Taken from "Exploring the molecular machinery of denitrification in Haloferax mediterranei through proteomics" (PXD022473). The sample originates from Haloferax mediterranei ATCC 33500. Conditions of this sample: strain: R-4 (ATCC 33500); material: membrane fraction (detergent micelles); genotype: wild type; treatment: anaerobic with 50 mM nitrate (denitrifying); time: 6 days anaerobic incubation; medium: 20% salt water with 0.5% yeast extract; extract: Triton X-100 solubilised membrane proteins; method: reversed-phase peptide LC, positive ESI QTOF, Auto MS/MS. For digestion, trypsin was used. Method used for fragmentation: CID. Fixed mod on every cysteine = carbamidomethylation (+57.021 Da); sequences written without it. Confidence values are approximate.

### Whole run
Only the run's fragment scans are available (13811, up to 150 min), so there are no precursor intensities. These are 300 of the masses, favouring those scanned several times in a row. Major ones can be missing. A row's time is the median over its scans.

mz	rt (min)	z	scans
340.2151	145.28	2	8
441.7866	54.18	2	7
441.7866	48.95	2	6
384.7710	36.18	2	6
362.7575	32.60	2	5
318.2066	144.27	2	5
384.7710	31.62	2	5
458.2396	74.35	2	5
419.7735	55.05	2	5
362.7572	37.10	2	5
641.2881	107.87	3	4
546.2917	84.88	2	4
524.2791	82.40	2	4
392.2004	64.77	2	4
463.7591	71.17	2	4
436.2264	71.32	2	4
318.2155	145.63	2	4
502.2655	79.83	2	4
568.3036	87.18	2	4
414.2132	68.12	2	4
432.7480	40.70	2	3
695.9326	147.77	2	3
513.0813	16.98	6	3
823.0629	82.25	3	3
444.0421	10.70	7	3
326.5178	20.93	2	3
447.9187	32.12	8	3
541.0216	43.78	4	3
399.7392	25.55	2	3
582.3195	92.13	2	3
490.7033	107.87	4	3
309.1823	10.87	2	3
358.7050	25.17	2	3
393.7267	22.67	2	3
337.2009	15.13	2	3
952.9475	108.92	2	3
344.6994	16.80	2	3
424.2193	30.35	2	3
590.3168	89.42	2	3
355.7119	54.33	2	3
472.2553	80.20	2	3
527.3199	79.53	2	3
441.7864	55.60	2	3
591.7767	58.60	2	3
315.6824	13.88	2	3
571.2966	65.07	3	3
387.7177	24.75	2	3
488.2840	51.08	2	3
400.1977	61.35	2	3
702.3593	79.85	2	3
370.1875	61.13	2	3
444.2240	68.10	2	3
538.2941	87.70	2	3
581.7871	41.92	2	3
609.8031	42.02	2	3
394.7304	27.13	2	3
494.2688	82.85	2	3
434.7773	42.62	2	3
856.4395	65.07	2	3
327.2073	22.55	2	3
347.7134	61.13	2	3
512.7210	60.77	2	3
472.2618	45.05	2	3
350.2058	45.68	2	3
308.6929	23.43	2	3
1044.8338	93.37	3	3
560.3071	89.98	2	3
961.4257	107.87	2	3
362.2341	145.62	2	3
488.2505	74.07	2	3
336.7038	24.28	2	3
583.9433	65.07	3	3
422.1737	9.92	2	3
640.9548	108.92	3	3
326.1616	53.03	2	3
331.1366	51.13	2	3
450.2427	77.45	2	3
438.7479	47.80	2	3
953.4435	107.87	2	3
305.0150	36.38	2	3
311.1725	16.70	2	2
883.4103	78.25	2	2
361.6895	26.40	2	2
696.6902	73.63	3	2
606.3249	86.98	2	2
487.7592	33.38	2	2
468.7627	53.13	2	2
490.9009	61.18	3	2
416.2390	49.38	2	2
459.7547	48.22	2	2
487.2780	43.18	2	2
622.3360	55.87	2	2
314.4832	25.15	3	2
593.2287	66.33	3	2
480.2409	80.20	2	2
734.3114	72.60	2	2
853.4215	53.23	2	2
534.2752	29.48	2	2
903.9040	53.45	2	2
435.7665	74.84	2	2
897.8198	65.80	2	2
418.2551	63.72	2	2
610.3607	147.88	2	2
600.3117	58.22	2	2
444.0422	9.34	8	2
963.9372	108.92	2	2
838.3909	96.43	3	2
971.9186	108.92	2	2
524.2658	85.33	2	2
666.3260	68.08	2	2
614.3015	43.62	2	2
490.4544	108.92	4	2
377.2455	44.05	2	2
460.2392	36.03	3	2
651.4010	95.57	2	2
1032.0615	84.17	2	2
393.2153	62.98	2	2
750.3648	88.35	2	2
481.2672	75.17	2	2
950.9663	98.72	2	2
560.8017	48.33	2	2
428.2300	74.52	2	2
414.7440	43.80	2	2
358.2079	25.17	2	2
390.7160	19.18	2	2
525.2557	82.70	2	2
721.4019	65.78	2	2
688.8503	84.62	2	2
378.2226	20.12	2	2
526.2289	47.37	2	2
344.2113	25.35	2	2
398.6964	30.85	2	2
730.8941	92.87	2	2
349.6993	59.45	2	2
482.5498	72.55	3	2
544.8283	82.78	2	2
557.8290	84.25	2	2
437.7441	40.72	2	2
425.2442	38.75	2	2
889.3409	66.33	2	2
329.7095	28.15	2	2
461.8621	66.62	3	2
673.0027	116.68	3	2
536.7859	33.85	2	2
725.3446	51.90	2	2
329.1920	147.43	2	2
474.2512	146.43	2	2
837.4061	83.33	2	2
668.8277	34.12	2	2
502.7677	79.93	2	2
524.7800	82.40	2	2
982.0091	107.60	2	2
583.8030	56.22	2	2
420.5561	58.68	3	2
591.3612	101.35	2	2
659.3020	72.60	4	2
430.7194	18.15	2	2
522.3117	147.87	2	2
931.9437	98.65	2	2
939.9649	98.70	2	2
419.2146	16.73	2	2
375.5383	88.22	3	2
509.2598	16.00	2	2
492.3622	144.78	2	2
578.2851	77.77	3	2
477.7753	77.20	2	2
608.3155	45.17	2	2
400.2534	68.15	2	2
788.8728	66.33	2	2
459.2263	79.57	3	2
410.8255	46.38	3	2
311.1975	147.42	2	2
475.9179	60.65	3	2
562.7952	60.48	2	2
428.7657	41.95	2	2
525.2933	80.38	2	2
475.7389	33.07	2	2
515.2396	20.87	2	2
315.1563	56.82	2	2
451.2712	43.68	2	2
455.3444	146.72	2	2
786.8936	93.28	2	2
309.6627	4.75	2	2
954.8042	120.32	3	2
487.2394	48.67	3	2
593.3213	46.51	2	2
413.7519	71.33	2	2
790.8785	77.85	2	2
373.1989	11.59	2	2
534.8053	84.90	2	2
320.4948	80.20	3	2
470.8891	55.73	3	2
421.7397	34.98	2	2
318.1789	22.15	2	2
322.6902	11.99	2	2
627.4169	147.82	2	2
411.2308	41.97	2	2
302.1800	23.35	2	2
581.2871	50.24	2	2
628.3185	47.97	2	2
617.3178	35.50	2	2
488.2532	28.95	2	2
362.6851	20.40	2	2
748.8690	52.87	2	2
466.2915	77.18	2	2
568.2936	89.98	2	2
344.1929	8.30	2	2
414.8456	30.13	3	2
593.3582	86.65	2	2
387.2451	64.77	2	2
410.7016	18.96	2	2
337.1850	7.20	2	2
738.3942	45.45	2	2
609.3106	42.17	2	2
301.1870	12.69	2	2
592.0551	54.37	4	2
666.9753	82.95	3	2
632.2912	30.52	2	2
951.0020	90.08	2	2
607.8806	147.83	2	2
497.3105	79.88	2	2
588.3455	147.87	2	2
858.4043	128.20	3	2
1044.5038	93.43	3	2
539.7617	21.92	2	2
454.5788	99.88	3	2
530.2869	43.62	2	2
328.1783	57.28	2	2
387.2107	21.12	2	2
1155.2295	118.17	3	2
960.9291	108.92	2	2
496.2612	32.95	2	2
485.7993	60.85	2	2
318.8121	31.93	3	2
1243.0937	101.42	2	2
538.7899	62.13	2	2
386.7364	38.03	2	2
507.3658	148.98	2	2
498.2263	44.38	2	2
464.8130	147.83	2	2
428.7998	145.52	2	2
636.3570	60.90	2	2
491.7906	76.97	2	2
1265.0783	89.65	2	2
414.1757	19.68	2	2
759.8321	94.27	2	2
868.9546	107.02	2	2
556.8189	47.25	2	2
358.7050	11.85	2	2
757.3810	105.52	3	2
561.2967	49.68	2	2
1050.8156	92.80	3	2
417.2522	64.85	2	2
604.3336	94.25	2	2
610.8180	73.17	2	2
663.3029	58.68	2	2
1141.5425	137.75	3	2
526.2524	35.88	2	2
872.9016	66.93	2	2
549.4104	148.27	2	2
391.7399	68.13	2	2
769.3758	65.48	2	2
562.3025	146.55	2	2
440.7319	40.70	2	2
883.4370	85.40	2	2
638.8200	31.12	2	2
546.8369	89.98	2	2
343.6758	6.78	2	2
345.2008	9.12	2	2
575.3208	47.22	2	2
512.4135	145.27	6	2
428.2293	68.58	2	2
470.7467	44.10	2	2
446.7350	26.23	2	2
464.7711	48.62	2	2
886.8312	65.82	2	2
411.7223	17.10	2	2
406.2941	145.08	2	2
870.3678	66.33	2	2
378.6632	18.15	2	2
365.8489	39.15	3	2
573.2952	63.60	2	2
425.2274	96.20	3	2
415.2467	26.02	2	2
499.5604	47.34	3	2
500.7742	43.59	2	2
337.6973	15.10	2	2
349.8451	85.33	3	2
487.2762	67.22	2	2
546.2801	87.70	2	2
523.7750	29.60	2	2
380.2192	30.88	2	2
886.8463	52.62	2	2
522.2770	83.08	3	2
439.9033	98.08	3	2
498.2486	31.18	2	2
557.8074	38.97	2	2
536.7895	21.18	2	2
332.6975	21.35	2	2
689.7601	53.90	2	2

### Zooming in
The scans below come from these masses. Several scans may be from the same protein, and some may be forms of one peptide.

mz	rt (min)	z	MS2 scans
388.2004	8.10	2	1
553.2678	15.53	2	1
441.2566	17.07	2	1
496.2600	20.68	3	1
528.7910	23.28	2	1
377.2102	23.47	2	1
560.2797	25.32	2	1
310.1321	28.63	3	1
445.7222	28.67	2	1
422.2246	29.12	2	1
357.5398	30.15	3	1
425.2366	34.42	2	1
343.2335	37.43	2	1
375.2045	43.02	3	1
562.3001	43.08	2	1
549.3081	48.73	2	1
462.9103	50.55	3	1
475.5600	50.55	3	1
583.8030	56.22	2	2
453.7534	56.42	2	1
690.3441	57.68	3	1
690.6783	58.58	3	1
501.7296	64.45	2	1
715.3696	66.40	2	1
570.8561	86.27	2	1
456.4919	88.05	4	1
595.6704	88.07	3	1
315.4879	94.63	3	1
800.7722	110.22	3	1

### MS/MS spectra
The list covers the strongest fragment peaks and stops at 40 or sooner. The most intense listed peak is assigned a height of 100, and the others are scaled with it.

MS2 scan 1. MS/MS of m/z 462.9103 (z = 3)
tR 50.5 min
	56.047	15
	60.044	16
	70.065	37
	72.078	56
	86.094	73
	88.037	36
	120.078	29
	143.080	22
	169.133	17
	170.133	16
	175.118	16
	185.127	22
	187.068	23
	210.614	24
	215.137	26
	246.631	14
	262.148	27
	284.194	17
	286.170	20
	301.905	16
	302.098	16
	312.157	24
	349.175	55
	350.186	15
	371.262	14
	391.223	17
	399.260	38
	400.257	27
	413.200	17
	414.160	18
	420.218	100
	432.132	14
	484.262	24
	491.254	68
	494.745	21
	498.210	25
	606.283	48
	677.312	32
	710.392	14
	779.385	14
Call: LALTPVDADAASSR
Confidence: very strong
What each peak is: immonium S = 60.044, immonium P = 70.065, immonium V = 72.078, immonium L/I = 86.094, immonium D = 88.037, internal AA = 143.080, y1 = 175.118, b2 = 185.127, y4²⁺ = 210.614, internal LT = 215.137, y2 = 262.148, internal DAD = 302.098, internal PVD = 312.157, a4 = 371.262, b4 = 399.260, internal TPVD = 413.200, y4 = 420.218, y5 = 491.254, y10²⁺ = 494.745, y6 = 606.283, y7 = 677.312

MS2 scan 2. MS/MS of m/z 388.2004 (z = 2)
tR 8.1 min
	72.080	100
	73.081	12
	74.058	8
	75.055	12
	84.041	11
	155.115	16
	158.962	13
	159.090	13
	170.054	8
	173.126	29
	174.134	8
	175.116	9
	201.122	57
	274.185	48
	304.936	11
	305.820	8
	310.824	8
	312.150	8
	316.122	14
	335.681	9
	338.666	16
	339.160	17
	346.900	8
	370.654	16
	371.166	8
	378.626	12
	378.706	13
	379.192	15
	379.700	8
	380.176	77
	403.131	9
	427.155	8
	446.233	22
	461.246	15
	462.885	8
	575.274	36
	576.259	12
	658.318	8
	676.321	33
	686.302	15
Call: VTEGDVR
Confidence: very strong
What each peak is: immonium V = 72.080, immonium T = 74.058, a2 = 173.126, y1 = 175.116, b2 = 201.122, y2 = 274.185, b3-H2O = 312.150, y6²⁺ = 338.666, parent-H2O²⁺ = 379.192, y4 = 446.233, y5 = 575.274, y6 = 676.321

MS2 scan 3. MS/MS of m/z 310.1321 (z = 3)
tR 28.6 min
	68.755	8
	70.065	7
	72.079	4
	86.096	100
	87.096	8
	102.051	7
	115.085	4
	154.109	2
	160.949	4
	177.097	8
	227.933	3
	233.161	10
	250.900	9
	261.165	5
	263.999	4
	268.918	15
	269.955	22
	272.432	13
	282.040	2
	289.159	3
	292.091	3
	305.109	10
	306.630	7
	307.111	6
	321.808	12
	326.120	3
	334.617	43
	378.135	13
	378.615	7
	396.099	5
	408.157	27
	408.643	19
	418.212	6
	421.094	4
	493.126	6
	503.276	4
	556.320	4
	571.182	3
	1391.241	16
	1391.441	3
Call: IFPDEGGR plus a calcium ion in place of two protons (+37.947 Da), site not determined
Confidence: strong
What each peak is: immonium P = 70.065, immonium L/I = 86.096, a2 = 233.161, b2 = 261.165, y3 = 289.159, y6²⁺ = 334.617, y7²⁺ = 408.157, y4 = 418.212, y5 = 571.182

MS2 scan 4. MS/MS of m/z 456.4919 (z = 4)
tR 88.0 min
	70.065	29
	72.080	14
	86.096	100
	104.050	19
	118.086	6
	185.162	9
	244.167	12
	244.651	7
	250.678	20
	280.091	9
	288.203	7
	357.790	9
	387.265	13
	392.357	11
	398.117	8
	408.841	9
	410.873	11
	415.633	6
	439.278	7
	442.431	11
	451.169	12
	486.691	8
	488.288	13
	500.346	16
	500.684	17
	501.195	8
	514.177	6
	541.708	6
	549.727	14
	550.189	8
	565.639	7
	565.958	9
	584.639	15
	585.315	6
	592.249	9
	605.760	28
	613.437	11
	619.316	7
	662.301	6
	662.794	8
Call: AGAGPHGEEGVPLLIVLR and a calcium ion in place of two protons (+37.947 Da), position not fixed by the fragments
Confidence: weak
What each peak is: immonium P = 70.065, immonium V = 72.080, immonium L/I = 86.096, y4²⁺ = 250.678, y2 = 288.203, y3 = 387.265, y4 = 500.346, b11²⁺ = 500.684, y16³⁺ = 565.639, y17³⁺ = 584.639, b13²⁺ = 605.760, y5 = 613.437, b14²⁺ = 662.301

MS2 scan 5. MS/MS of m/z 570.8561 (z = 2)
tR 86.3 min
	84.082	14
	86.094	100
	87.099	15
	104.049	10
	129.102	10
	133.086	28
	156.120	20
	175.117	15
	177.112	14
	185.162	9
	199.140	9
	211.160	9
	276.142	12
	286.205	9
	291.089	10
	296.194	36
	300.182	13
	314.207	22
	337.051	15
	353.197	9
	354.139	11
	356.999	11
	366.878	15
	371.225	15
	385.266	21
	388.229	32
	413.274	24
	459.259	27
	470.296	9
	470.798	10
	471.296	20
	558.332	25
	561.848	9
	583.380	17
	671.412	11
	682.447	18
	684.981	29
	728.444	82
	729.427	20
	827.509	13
Call: LSLVGLVAGGVR
Confidence: very strong
What each peak is: immonium L/I = 86.094, immonium L/I+i = 87.099, y1 = 175.117, b3-H2O = 296.194, b3 = 314.207, y4 = 388.229, b4 = 413.274, y5 = 459.259, b5 = 470.296, y10²⁺ = 470.798, y6 = 558.332, parent-H2O²⁺ = 561.848, b6 = 583.380, y7 = 671.412, b7 = 682.447, y8 = 728.444, y9 = 827.509

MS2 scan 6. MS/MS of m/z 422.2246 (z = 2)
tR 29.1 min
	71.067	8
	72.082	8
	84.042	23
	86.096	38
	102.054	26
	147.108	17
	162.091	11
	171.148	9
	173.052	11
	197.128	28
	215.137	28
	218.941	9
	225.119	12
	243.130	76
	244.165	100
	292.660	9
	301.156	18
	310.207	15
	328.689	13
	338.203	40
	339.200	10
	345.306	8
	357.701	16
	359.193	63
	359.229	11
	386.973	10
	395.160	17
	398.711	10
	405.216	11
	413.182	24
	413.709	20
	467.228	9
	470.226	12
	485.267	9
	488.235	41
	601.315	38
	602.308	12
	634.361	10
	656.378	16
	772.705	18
Call: ELLEDPK
Confidence: very strong
What each peak is: immonium L/I = 86.096, a1 = 102.054, a2 = 215.137, b2 = 243.130, y2 = 244.165, b3-H2O = 338.203, y6²⁺ = 357.701, y3 = 359.193, parent-NH3²⁺ = 413.709, y4-H2O = 470.226, b4 = 485.267, y4 = 488.235, y5 = 601.315

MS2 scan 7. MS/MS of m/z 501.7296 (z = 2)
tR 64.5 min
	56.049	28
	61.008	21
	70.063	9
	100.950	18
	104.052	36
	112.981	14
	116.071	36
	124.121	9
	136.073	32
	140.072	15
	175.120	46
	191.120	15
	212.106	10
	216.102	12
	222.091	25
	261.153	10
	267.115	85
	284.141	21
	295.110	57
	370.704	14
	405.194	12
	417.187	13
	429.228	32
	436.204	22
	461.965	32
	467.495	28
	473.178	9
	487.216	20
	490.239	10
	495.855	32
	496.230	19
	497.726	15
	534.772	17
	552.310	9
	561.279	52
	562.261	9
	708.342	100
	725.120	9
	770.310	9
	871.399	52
Call: MYFAWER
Confidence: very strong
What each peak is: immonium M = 104.052, immonium Y = 136.073, y1 = 175.120, a2 = 267.115, b2 = 295.110, y6²⁺ = 436.204, y3 = 490.239, y4 = 561.279, y5 = 708.342, y6 = 871.399

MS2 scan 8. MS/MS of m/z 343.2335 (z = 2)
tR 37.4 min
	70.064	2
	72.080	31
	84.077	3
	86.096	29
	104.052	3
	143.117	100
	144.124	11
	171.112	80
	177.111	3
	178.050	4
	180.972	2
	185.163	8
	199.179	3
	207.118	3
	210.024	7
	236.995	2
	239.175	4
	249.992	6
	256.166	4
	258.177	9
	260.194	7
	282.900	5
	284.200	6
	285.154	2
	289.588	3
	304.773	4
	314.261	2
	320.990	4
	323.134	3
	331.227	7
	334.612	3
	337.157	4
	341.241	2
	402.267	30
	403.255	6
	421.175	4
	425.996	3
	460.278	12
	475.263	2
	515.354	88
Call: AVIAALK
Confidence: weak
What each peak is: immonium V = 72.080, immonium L/I = 86.096, a2 = 143.117, b2 = 171.112, y5²⁺ = 258.177, y2 = 260.194, b3 = 284.200, y3 = 331.227, y4 = 402.267, y5 = 515.354

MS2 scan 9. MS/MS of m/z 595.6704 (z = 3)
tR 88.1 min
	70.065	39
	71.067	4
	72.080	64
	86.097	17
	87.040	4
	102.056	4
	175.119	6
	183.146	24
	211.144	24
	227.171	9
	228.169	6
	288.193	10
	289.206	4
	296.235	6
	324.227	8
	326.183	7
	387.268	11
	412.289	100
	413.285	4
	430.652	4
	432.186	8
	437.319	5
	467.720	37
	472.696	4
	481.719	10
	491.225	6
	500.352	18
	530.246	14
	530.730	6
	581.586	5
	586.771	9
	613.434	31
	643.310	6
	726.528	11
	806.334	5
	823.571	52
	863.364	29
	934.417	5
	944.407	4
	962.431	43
Call: AGAGPHGEEGVPLLIVLR
Confidence: strong
What each peak is: immonium P = 70.065, immonium P+i = 71.067, immonium V = 72.080, immonium L/I = 86.097, immonium E = 102.056, y1 = 175.119, internal PL = 211.144, internal PLL = 324.227, y3 = 387.268, y7²⁺ = 412.289, b10²⁺ = 432.186, b11²⁺ = 481.719, y4 = 500.352, b12²⁺ = 530.246, y5 = 613.434, y6 = 726.528, b9 = 806.334, y7 = 823.571, b10 = 863.364, b11-H2O = 944.407, b11 = 962.431

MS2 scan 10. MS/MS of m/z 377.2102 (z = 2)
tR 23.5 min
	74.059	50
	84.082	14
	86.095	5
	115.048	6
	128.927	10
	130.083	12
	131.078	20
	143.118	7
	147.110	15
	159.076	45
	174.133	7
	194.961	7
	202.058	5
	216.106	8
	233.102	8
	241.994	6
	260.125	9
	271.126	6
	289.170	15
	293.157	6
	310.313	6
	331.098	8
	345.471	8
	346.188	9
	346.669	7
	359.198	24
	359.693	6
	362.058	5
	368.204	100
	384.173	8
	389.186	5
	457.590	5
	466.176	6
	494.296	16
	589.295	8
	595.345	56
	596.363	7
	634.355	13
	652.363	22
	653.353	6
Call: TGTFTVK
Confidence: strong
What each peak is: a1 = 74.059, y1 = 147.110, b2 = 159.076, b3 = 260.125, y5-H2O²⁺ = 289.170, parent-H2O²⁺ = 368.204, b4-H2O = 389.186, y4 = 494.296, b6-H2O = 589.295, y5 = 595.345, y6-H2O = 634.355, y6 = 652.363

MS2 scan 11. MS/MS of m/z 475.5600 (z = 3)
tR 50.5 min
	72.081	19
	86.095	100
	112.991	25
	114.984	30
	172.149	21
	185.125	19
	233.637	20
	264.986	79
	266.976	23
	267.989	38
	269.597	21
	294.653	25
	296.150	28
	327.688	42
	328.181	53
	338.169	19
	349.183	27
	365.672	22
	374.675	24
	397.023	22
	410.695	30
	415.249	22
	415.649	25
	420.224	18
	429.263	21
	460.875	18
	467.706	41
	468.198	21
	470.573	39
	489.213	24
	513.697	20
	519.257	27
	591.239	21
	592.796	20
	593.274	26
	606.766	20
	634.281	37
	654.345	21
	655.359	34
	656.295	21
Call: LALTPVDADAASSR and a calcium ion in place of two protons (+37.947 Da), position not fixed by the fragments
Confidence: very weak
What each peak is: immonium V = 72.081, immonium L/I = 86.095, b2 = 185.125, y3 = 349.183, y8²⁺ = 415.649, y4 = 420.224, y13²⁺ = 656.295

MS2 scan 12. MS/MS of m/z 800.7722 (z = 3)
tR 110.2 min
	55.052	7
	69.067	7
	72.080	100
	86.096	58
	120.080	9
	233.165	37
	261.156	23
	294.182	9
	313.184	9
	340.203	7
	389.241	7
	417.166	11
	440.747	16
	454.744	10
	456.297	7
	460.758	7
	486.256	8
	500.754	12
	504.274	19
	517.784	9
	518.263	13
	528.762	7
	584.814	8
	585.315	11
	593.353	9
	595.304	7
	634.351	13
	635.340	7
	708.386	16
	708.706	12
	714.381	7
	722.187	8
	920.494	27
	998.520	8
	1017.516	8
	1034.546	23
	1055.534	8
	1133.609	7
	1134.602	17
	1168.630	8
Call: LFPQLAEAQGIVVNPTEVSIFK
Confidence: strong
What each peak is: immonium V = 72.080, immonium L/I = 86.096, immonium F = 120.080, a2 = 233.165, b2 = 261.156, y2 = 294.182, internal QLA = 313.184, b3-H2O = 340.203, y8²⁺ = 460.758, y9²⁺ = 517.784, y5 = 593.353, y8 = 920.494, b9 = 998.520, y9-NH3 = 1017.516, y9 = 1034.546, b10 = 1055.534, y10 = 1133.609, b11 = 1168.630

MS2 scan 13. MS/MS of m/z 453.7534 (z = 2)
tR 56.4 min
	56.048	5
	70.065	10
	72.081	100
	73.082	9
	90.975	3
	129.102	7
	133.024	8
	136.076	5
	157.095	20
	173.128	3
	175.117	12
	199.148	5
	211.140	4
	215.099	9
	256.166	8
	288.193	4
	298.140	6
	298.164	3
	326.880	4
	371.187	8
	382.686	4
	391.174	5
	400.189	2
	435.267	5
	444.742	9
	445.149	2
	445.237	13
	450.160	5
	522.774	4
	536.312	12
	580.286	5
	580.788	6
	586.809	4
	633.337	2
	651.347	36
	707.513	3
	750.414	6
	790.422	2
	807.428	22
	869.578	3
Call: VGVDTFIR
Confidence: very strong
What each peak is: immonium V = 72.081, a2 = 129.102, b2 = 157.095, y1 = 175.117, internal VD = 215.099, b3 = 256.166, b4 = 371.187, y3 = 435.267, parent-H2O²⁺ = 444.742, parent-NH3²⁺ = 445.237, y4 = 536.312, y5-H2O = 633.337, y5 = 651.347, y6 = 750.414, y7-NH3 = 790.422, y7 = 807.428

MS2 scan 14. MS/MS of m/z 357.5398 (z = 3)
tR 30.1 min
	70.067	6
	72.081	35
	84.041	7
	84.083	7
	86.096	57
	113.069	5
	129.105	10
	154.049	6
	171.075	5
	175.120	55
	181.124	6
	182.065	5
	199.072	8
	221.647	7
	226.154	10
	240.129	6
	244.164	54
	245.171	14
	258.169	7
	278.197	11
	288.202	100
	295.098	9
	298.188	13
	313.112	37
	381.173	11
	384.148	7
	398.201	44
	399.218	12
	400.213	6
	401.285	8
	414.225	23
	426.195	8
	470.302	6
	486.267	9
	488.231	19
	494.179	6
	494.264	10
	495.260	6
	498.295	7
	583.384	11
Against scan 6, this peptide measures about 227.16 Da heavier. The peaks in common include that scan's y2 and y4. Moved by the same mass: that scan's b2 to 470.302 (b4 here).
Call: VKELLEDPK
Confidence: strong
What each peak is: immonium P = 70.067, immonium V = 72.081, immonium L/I = 86.096, y2-H2O = 226.154, y2 = 244.164, b7²⁺ = 414.225, b4 = 470.302, y8²⁺ = 486.267, y4 = 488.231, b5 = 583.384

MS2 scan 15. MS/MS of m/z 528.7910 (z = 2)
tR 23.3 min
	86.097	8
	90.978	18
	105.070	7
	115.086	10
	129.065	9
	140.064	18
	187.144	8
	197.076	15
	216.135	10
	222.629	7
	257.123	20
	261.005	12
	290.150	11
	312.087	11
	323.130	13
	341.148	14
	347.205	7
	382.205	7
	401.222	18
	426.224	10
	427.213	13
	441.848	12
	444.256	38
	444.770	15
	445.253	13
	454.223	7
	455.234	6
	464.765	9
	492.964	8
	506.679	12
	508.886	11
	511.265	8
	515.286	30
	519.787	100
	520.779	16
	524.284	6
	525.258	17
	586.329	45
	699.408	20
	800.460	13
Call: QQTLAAPATR
Confidence: very strong
What each peak is: immonium L/I = 86.097, b2 = 257.123, b3-NH3 = 341.148, y3 = 347.205, y4 = 444.256, b4-NH3 = 454.223, y9²⁺ = 464.765, y5 = 515.286, parent-H2O²⁺ = 519.787, b5-H2O = 524.284, b5-NH3 = 525.258, y6 = 586.329, y7 = 699.408, y8 = 800.460

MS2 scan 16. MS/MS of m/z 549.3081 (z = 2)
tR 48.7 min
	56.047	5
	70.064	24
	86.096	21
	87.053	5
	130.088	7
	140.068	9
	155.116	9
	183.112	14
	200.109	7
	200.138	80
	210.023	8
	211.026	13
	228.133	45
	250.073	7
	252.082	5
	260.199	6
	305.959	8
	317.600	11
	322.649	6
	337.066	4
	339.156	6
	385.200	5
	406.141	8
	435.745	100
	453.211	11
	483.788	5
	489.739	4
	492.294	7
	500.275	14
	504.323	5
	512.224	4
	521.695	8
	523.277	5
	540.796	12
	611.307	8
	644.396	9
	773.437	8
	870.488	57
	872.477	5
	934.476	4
Call: NLPEGEVVIK
Confidence: strong
What each peak is: immonium P = 70.064, immonium L/I = 86.096, y1-NH3 = 130.088, a2 = 200.138, b2 = 228.133, y8²⁺ = 435.745, y9²⁺ = 492.294, parent-NH3²⁺ = 540.796, y6 = 644.396, y7 = 773.437, y8 = 870.488, b9-NH3 = 934.476

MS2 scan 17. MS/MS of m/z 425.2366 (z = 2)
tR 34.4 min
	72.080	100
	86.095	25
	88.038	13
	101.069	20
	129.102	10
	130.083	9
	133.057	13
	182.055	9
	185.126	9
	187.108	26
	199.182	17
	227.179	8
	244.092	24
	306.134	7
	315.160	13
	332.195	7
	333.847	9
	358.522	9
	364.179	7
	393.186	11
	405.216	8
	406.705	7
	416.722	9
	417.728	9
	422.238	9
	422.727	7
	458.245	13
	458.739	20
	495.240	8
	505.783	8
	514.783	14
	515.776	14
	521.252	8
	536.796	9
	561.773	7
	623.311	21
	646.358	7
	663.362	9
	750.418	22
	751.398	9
Call: none found

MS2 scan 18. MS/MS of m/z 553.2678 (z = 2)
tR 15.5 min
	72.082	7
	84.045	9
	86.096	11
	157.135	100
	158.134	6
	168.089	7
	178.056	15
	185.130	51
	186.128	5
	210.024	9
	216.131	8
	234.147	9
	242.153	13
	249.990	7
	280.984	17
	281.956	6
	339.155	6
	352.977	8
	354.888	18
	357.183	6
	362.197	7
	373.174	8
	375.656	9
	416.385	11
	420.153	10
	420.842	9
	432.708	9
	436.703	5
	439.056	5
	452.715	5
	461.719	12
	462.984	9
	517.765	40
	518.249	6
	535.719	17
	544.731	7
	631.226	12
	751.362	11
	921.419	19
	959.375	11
Call: AIGNQMEQSK
Confidence: strong
What each peak is: immonium E-H2O = 84.045, immonium L/I = 86.096, a2 = 157.135, b2 = 185.130, y2 = 234.147, b3 = 242.153, y8 = 921.419

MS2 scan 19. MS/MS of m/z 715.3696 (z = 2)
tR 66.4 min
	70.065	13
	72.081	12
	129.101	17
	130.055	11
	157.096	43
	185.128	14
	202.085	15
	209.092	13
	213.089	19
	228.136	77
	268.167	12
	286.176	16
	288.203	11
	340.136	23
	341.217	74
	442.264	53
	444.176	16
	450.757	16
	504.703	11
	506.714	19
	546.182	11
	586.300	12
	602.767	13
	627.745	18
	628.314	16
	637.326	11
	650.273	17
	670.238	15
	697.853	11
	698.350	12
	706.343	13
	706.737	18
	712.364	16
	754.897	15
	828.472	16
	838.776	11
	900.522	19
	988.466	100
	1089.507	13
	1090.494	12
Call: unknown

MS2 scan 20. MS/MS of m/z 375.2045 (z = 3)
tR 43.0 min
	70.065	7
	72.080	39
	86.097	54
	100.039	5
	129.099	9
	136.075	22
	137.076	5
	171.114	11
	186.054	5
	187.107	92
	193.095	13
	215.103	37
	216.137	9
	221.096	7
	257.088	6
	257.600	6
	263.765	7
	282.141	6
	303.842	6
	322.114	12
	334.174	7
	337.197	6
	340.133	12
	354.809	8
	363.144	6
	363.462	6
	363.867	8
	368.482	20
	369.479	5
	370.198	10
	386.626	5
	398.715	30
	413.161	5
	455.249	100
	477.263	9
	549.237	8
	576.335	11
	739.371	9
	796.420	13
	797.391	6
Call: DVLGYVDSKK
Confidence: very strong
What each peak is: immonium V = 72.080, immonium L/I = 86.097, immonium Y = 136.075, immonium Y+i = 137.076, internal LG = 171.114, a2 = 187.107, b2 = 215.103, y8³⁺ = 303.842, internal LGY = 334.174, y6²⁺ = 370.198, y7²⁺ = 398.715, y8²⁺ = 455.249, y4 = 477.263, y5 = 576.335, y7 = 796.420

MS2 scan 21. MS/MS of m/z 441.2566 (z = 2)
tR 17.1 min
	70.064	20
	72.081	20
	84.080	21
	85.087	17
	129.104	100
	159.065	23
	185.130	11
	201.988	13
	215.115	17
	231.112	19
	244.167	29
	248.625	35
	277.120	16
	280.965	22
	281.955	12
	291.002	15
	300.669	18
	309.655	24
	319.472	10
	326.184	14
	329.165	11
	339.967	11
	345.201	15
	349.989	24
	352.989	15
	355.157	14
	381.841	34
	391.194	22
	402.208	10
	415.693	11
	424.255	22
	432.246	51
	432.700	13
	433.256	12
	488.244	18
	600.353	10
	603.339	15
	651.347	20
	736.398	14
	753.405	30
Call: KTGTFTVK
Confidence: weak
What each peak is: immonium V = 72.081, immonium K-NH3 = 84.080, y1-H2O = 129.104, parent-H2O²⁺ = 432.246, y7-NH3 = 736.398, y7 = 753.405

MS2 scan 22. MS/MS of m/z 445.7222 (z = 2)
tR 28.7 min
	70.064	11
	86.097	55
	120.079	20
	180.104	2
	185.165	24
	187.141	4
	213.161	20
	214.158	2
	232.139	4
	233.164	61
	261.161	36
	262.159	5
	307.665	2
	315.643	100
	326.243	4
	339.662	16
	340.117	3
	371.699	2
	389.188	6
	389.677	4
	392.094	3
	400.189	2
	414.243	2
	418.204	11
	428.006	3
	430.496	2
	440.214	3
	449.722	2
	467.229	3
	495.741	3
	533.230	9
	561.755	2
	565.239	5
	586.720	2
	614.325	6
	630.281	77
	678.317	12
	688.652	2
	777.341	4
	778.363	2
Against scan 3, the neutral mass is about 37.94 Da lighter. Shared peaks include that scan's b2 and y4. Shifted by that mass, divided by the ion's charge: scan 3's y5 to 533.230, y6²⁺ to 315.643, y7²⁺ to 389.188.
Call: IFPDEGGR
Confidence: strong
What each peak is: immonium P = 70.064, immonium L/I = 86.097, immonium F = 120.079, y2 = 232.139, a2 = 233.164, b2 = 261.161, y6²⁺ = 315.643, y7²⁺ = 389.188, y4-H2O = 400.189, y4 = 418.204, y5 = 533.230, y6 = 630.281, y7 = 777.341

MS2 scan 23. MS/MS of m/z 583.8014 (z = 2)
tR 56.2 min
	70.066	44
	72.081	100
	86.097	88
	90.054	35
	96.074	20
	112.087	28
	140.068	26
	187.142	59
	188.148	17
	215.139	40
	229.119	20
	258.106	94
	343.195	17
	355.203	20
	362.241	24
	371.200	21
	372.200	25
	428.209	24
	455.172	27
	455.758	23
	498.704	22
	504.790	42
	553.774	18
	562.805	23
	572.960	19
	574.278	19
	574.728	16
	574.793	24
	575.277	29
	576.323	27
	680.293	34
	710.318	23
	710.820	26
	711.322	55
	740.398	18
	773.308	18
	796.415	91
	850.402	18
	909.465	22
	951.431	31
Call: [+43.0058]-DVLGYVDSKK
Confidence: moderate
What each peak is: immonium V = 72.081, immonium L/I = 86.097, b2 = 258.106, a3 = 343.195, y3 = 362.241, b3 = 371.200, b4 = 428.209, y9²⁺ = 504.790, parent-H2O²⁺ = 574.793, y7 = 796.415

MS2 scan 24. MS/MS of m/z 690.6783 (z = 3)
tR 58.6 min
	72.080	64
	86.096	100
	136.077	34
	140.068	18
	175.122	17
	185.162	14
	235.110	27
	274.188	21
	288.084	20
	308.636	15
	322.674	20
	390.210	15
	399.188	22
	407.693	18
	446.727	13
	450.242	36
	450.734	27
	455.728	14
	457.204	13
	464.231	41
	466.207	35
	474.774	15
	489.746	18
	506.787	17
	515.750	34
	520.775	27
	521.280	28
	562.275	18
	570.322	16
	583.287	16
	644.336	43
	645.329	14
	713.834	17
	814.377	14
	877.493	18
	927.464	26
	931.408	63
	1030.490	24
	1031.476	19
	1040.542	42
Call: YALNHQSILVN[+0.9840]GDPASDVR
Confidence: moderate
What each peak is: immonium V = 72.080, immonium L/I = 86.096, immonium Y = 136.077, y1 = 175.122, b2 = 235.110, y2 = 274.188, internal N[+0.9840]GD = 288.084, y6²⁺ = 322.674, b7-NH3²⁺ = 399.188, b7²⁺ = 407.693, b8-NH3²⁺ = 455.728, y9-H2O²⁺ = 457.204, b8²⁺ = 464.231, y9²⁺ = 466.207, y10²⁺ = 515.750, b9²⁺ = 520.775, b9²⁺+i = 521.280, b10²⁺ = 570.322, y6 = 644.336, b7 = 814.377, b8 = 927.464, y9 = 931.408, y10 = 1030.490, b9 = 1040.542

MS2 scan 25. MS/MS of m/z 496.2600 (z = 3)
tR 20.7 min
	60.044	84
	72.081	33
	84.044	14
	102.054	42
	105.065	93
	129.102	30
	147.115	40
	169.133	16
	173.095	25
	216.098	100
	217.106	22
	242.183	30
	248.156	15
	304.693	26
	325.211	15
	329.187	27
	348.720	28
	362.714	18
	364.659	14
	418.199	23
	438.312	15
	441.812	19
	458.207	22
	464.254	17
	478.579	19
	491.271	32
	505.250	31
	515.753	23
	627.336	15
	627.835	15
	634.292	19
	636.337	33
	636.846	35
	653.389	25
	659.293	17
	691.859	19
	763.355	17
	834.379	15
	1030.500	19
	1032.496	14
Call: SQLKPVAEEQETK
Confidence: very strong
What each peak is: a1 = 60.044, immonium V = 72.081, immonium E-H2O = 84.044, immonium E = 102.054, y1-H2O = 129.102, y1 = 147.115, b2 = 216.098, internal LK = 242.183, y2 = 248.156, b3 = 329.187, b7²⁺ = 362.714, y4 = 505.250, y9²⁺ = 515.753, y11-H2O²⁺ = 627.336, y11-NH3²⁺ = 627.835, y5 = 634.292, y11²⁺ = 636.337, b6 = 653.389, y12-NH3²⁺ = 691.859, y6 = 763.355, y7 = 834.379, y9 = 1030.500

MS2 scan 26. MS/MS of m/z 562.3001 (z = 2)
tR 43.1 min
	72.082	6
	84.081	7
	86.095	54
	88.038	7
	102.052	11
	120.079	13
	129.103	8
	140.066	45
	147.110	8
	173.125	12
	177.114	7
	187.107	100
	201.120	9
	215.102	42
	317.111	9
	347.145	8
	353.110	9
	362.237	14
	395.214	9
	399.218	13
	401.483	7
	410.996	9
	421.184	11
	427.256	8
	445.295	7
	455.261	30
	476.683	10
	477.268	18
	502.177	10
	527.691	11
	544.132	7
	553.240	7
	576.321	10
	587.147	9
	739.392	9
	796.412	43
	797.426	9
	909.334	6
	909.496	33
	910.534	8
Same neutral mass as scan 20, at another charge and at about the same time. Shared peaks include that scan's b2, y4, y5 and y7.
Call: DVLGYVDSKK
Confidence: very strong
What each peak is: immonium V = 72.082, immonium K-NH3 = 84.081, immonium L/I = 86.095, a1 = 88.038, y1 = 147.110, a2 = 187.107, b2 = 215.102, y3 = 362.237, y4 = 477.268, y5 = 576.321, y6 = 739.392, y7 = 796.412, y8 = 909.496

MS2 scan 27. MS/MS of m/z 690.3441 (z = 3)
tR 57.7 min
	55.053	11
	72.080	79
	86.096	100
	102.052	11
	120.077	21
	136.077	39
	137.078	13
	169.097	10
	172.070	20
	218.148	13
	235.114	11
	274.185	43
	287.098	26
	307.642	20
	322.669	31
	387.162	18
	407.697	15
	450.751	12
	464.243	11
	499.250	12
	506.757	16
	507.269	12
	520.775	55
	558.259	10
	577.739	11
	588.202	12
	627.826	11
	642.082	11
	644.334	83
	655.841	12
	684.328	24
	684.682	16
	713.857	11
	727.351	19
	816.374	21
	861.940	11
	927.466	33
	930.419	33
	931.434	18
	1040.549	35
Call: YALNHQSILVNGDPASDVR
Confidence: strong
What each peak is: immonium V = 72.080, immonium L/I = 86.096, immonium Y = 136.077, internal PA = 169.097, internal NG = 172.070, y2 = 274.185, internal NGD = 287.098, y6²⁺ = 322.669, b7²⁺ = 407.697, b8²⁺ = 464.243, b9²⁺ = 520.775, y6 = 644.334, b12²⁺ = 655.841, parent-NH3³⁺ = 684.682, b6 = 727.351, y8 = 816.374, b8 = 927.466, y9 = 930.419, b9 = 1040.549

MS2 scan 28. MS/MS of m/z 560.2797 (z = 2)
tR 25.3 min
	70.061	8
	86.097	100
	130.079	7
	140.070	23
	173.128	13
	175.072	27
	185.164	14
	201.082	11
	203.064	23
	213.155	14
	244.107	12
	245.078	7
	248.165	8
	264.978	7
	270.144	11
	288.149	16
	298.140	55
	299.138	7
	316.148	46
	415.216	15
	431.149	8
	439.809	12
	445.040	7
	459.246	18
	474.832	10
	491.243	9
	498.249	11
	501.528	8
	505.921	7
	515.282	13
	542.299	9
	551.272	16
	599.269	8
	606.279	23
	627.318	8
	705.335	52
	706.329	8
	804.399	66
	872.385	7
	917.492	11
Call: DSIVVDNETK
Confidence: very strong
What each peak is: immonium L/I = 86.097, a2 = 175.072, b2 = 203.064, y2 = 248.165, a3 = 288.149, b3-H2O = 298.140, b3 = 316.148, b4 = 415.216, y8²⁺ = 459.246, y4 = 491.243, parent-H2O²⁺ = 551.272, y5 = 606.279, y6 = 705.335, y7 = 804.399, b8 = 872.385, y8 = 917.492

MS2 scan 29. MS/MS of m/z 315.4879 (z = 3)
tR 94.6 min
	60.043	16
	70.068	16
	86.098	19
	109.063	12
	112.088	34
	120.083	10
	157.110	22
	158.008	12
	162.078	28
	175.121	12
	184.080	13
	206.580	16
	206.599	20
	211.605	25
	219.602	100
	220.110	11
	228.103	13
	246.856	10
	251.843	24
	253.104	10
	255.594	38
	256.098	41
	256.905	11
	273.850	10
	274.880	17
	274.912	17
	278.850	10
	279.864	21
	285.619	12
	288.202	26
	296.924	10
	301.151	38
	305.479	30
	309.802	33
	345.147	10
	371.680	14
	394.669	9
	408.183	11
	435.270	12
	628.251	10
Call: VGVDTFIR and a calcium ion in place of two protons (+37.947 Da), position not fixed by the fragments
Confidence: weak
What each peak is: immonium L/I = 86.098, immonium R-NH3 = 112.088, immonium F = 120.083, y1-H2O = 157.110, y1 = 175.121, y2 = 288.202, y5²⁺ = 345.147, y3 = 435.270

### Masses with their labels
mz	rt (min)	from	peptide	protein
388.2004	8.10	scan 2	VTEGDVR	pdhC
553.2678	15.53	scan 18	AIGNQMEQSK	pdhC
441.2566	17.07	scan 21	KTGTFTVK (uncertain)	rps4E, if the peptide is right
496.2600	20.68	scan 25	SQLKPVAEEQETK	pdhC
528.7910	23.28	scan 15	QQTLAAPATR	pdhC
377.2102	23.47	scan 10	TGTFTVK	rps4E
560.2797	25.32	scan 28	DSIVVDNETK	rps4E
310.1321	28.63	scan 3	IFPDEGGR + a calcium ion in place of two protons (+37.947 Da) (site open)	rps4E
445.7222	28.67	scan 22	IFPDEGGR	rps4E
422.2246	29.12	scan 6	ELLEDPK	pdhC
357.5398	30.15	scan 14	VKELLEDPK	pdhC
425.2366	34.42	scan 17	unknown	-
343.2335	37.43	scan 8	AVIAALK (uncertain)	pdhC, if the peptide is right
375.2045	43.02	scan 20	DVLGYVDSKK	rps4E
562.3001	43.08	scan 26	DVLGYVDSKK	rps4E
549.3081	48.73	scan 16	NLPEGEVVIK	Uncharacterized protein (I3RAM9)
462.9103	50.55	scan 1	LALTPVDADAASSR	rps4E
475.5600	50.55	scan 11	LALTPVDADAASSR with a calcium ion in place of two protons (+37.947 Da); the site is not settled (only a guess)	rps4E, if the peptide is right
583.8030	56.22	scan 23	[+43.0058]-DVLGYVDSKK (uncertain)	rps4E, if the peptide is right
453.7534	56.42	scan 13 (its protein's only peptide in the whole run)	VGVDTFIR	udp (rests on one peptide)
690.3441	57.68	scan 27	YALNHQSILVNGDPASDVR	rps4E
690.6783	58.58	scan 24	YALNHQSILVN[+0.9840]GDPASDVR (uncertain)	rps4E, if the peptide is right
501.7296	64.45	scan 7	MYFAWER	narG
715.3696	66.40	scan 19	unknown	-
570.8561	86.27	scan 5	LSLVGLVAGGVR	DUF8097 domain-containing protein (M0J9U5)
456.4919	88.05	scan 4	AGAGPHGEEGVPLLIVLR + a calcium ion in place of two protons (+37.947 Da) (site open) (only a guess)	rps4E, if the peptide is right
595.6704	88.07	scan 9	AGAGPHGEEGVPLLIVLR	rps4E
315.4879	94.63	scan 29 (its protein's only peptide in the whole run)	VGVDTFIR and a calcium ion in place of two protons (+37.947 Da), position not fixed by the fragments (only a guess)	udp, if the peptide is right (rests on one peptide)
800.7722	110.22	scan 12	LFPQLAEAQGIVVNPTEVSIFK	Uncharacterized protein (I3RAM9)

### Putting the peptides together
- Scans 1, 3, 9, 10, 20, 22, 26, 27 and 28: 7 peptides of Small ribosomal subunit protein eS4 (rps4E, I3R7P7). These scans cover residues 20-54, 58-76, 96-117 and 154-163 of its 233 residues. Scans 4, 11, 21, 23 and 24 may belong here too.
- Scans 2, 6, 14, 15, 18 and 25: 6 peptides of 2-oxo acid dehydrogenase subunit E2 (pdhC, I3R8Q8). These scans cover residues 142-148, 193-202, 282-291, 313-325 and 487-495 of its 500 residues. Scan 8 may belong here too.
- Scans 12 and 16: 2 peptides of Uncharacterized protein (HFX_6165, I3RAM9). These scans cover residues 117-148 of its 232 residues.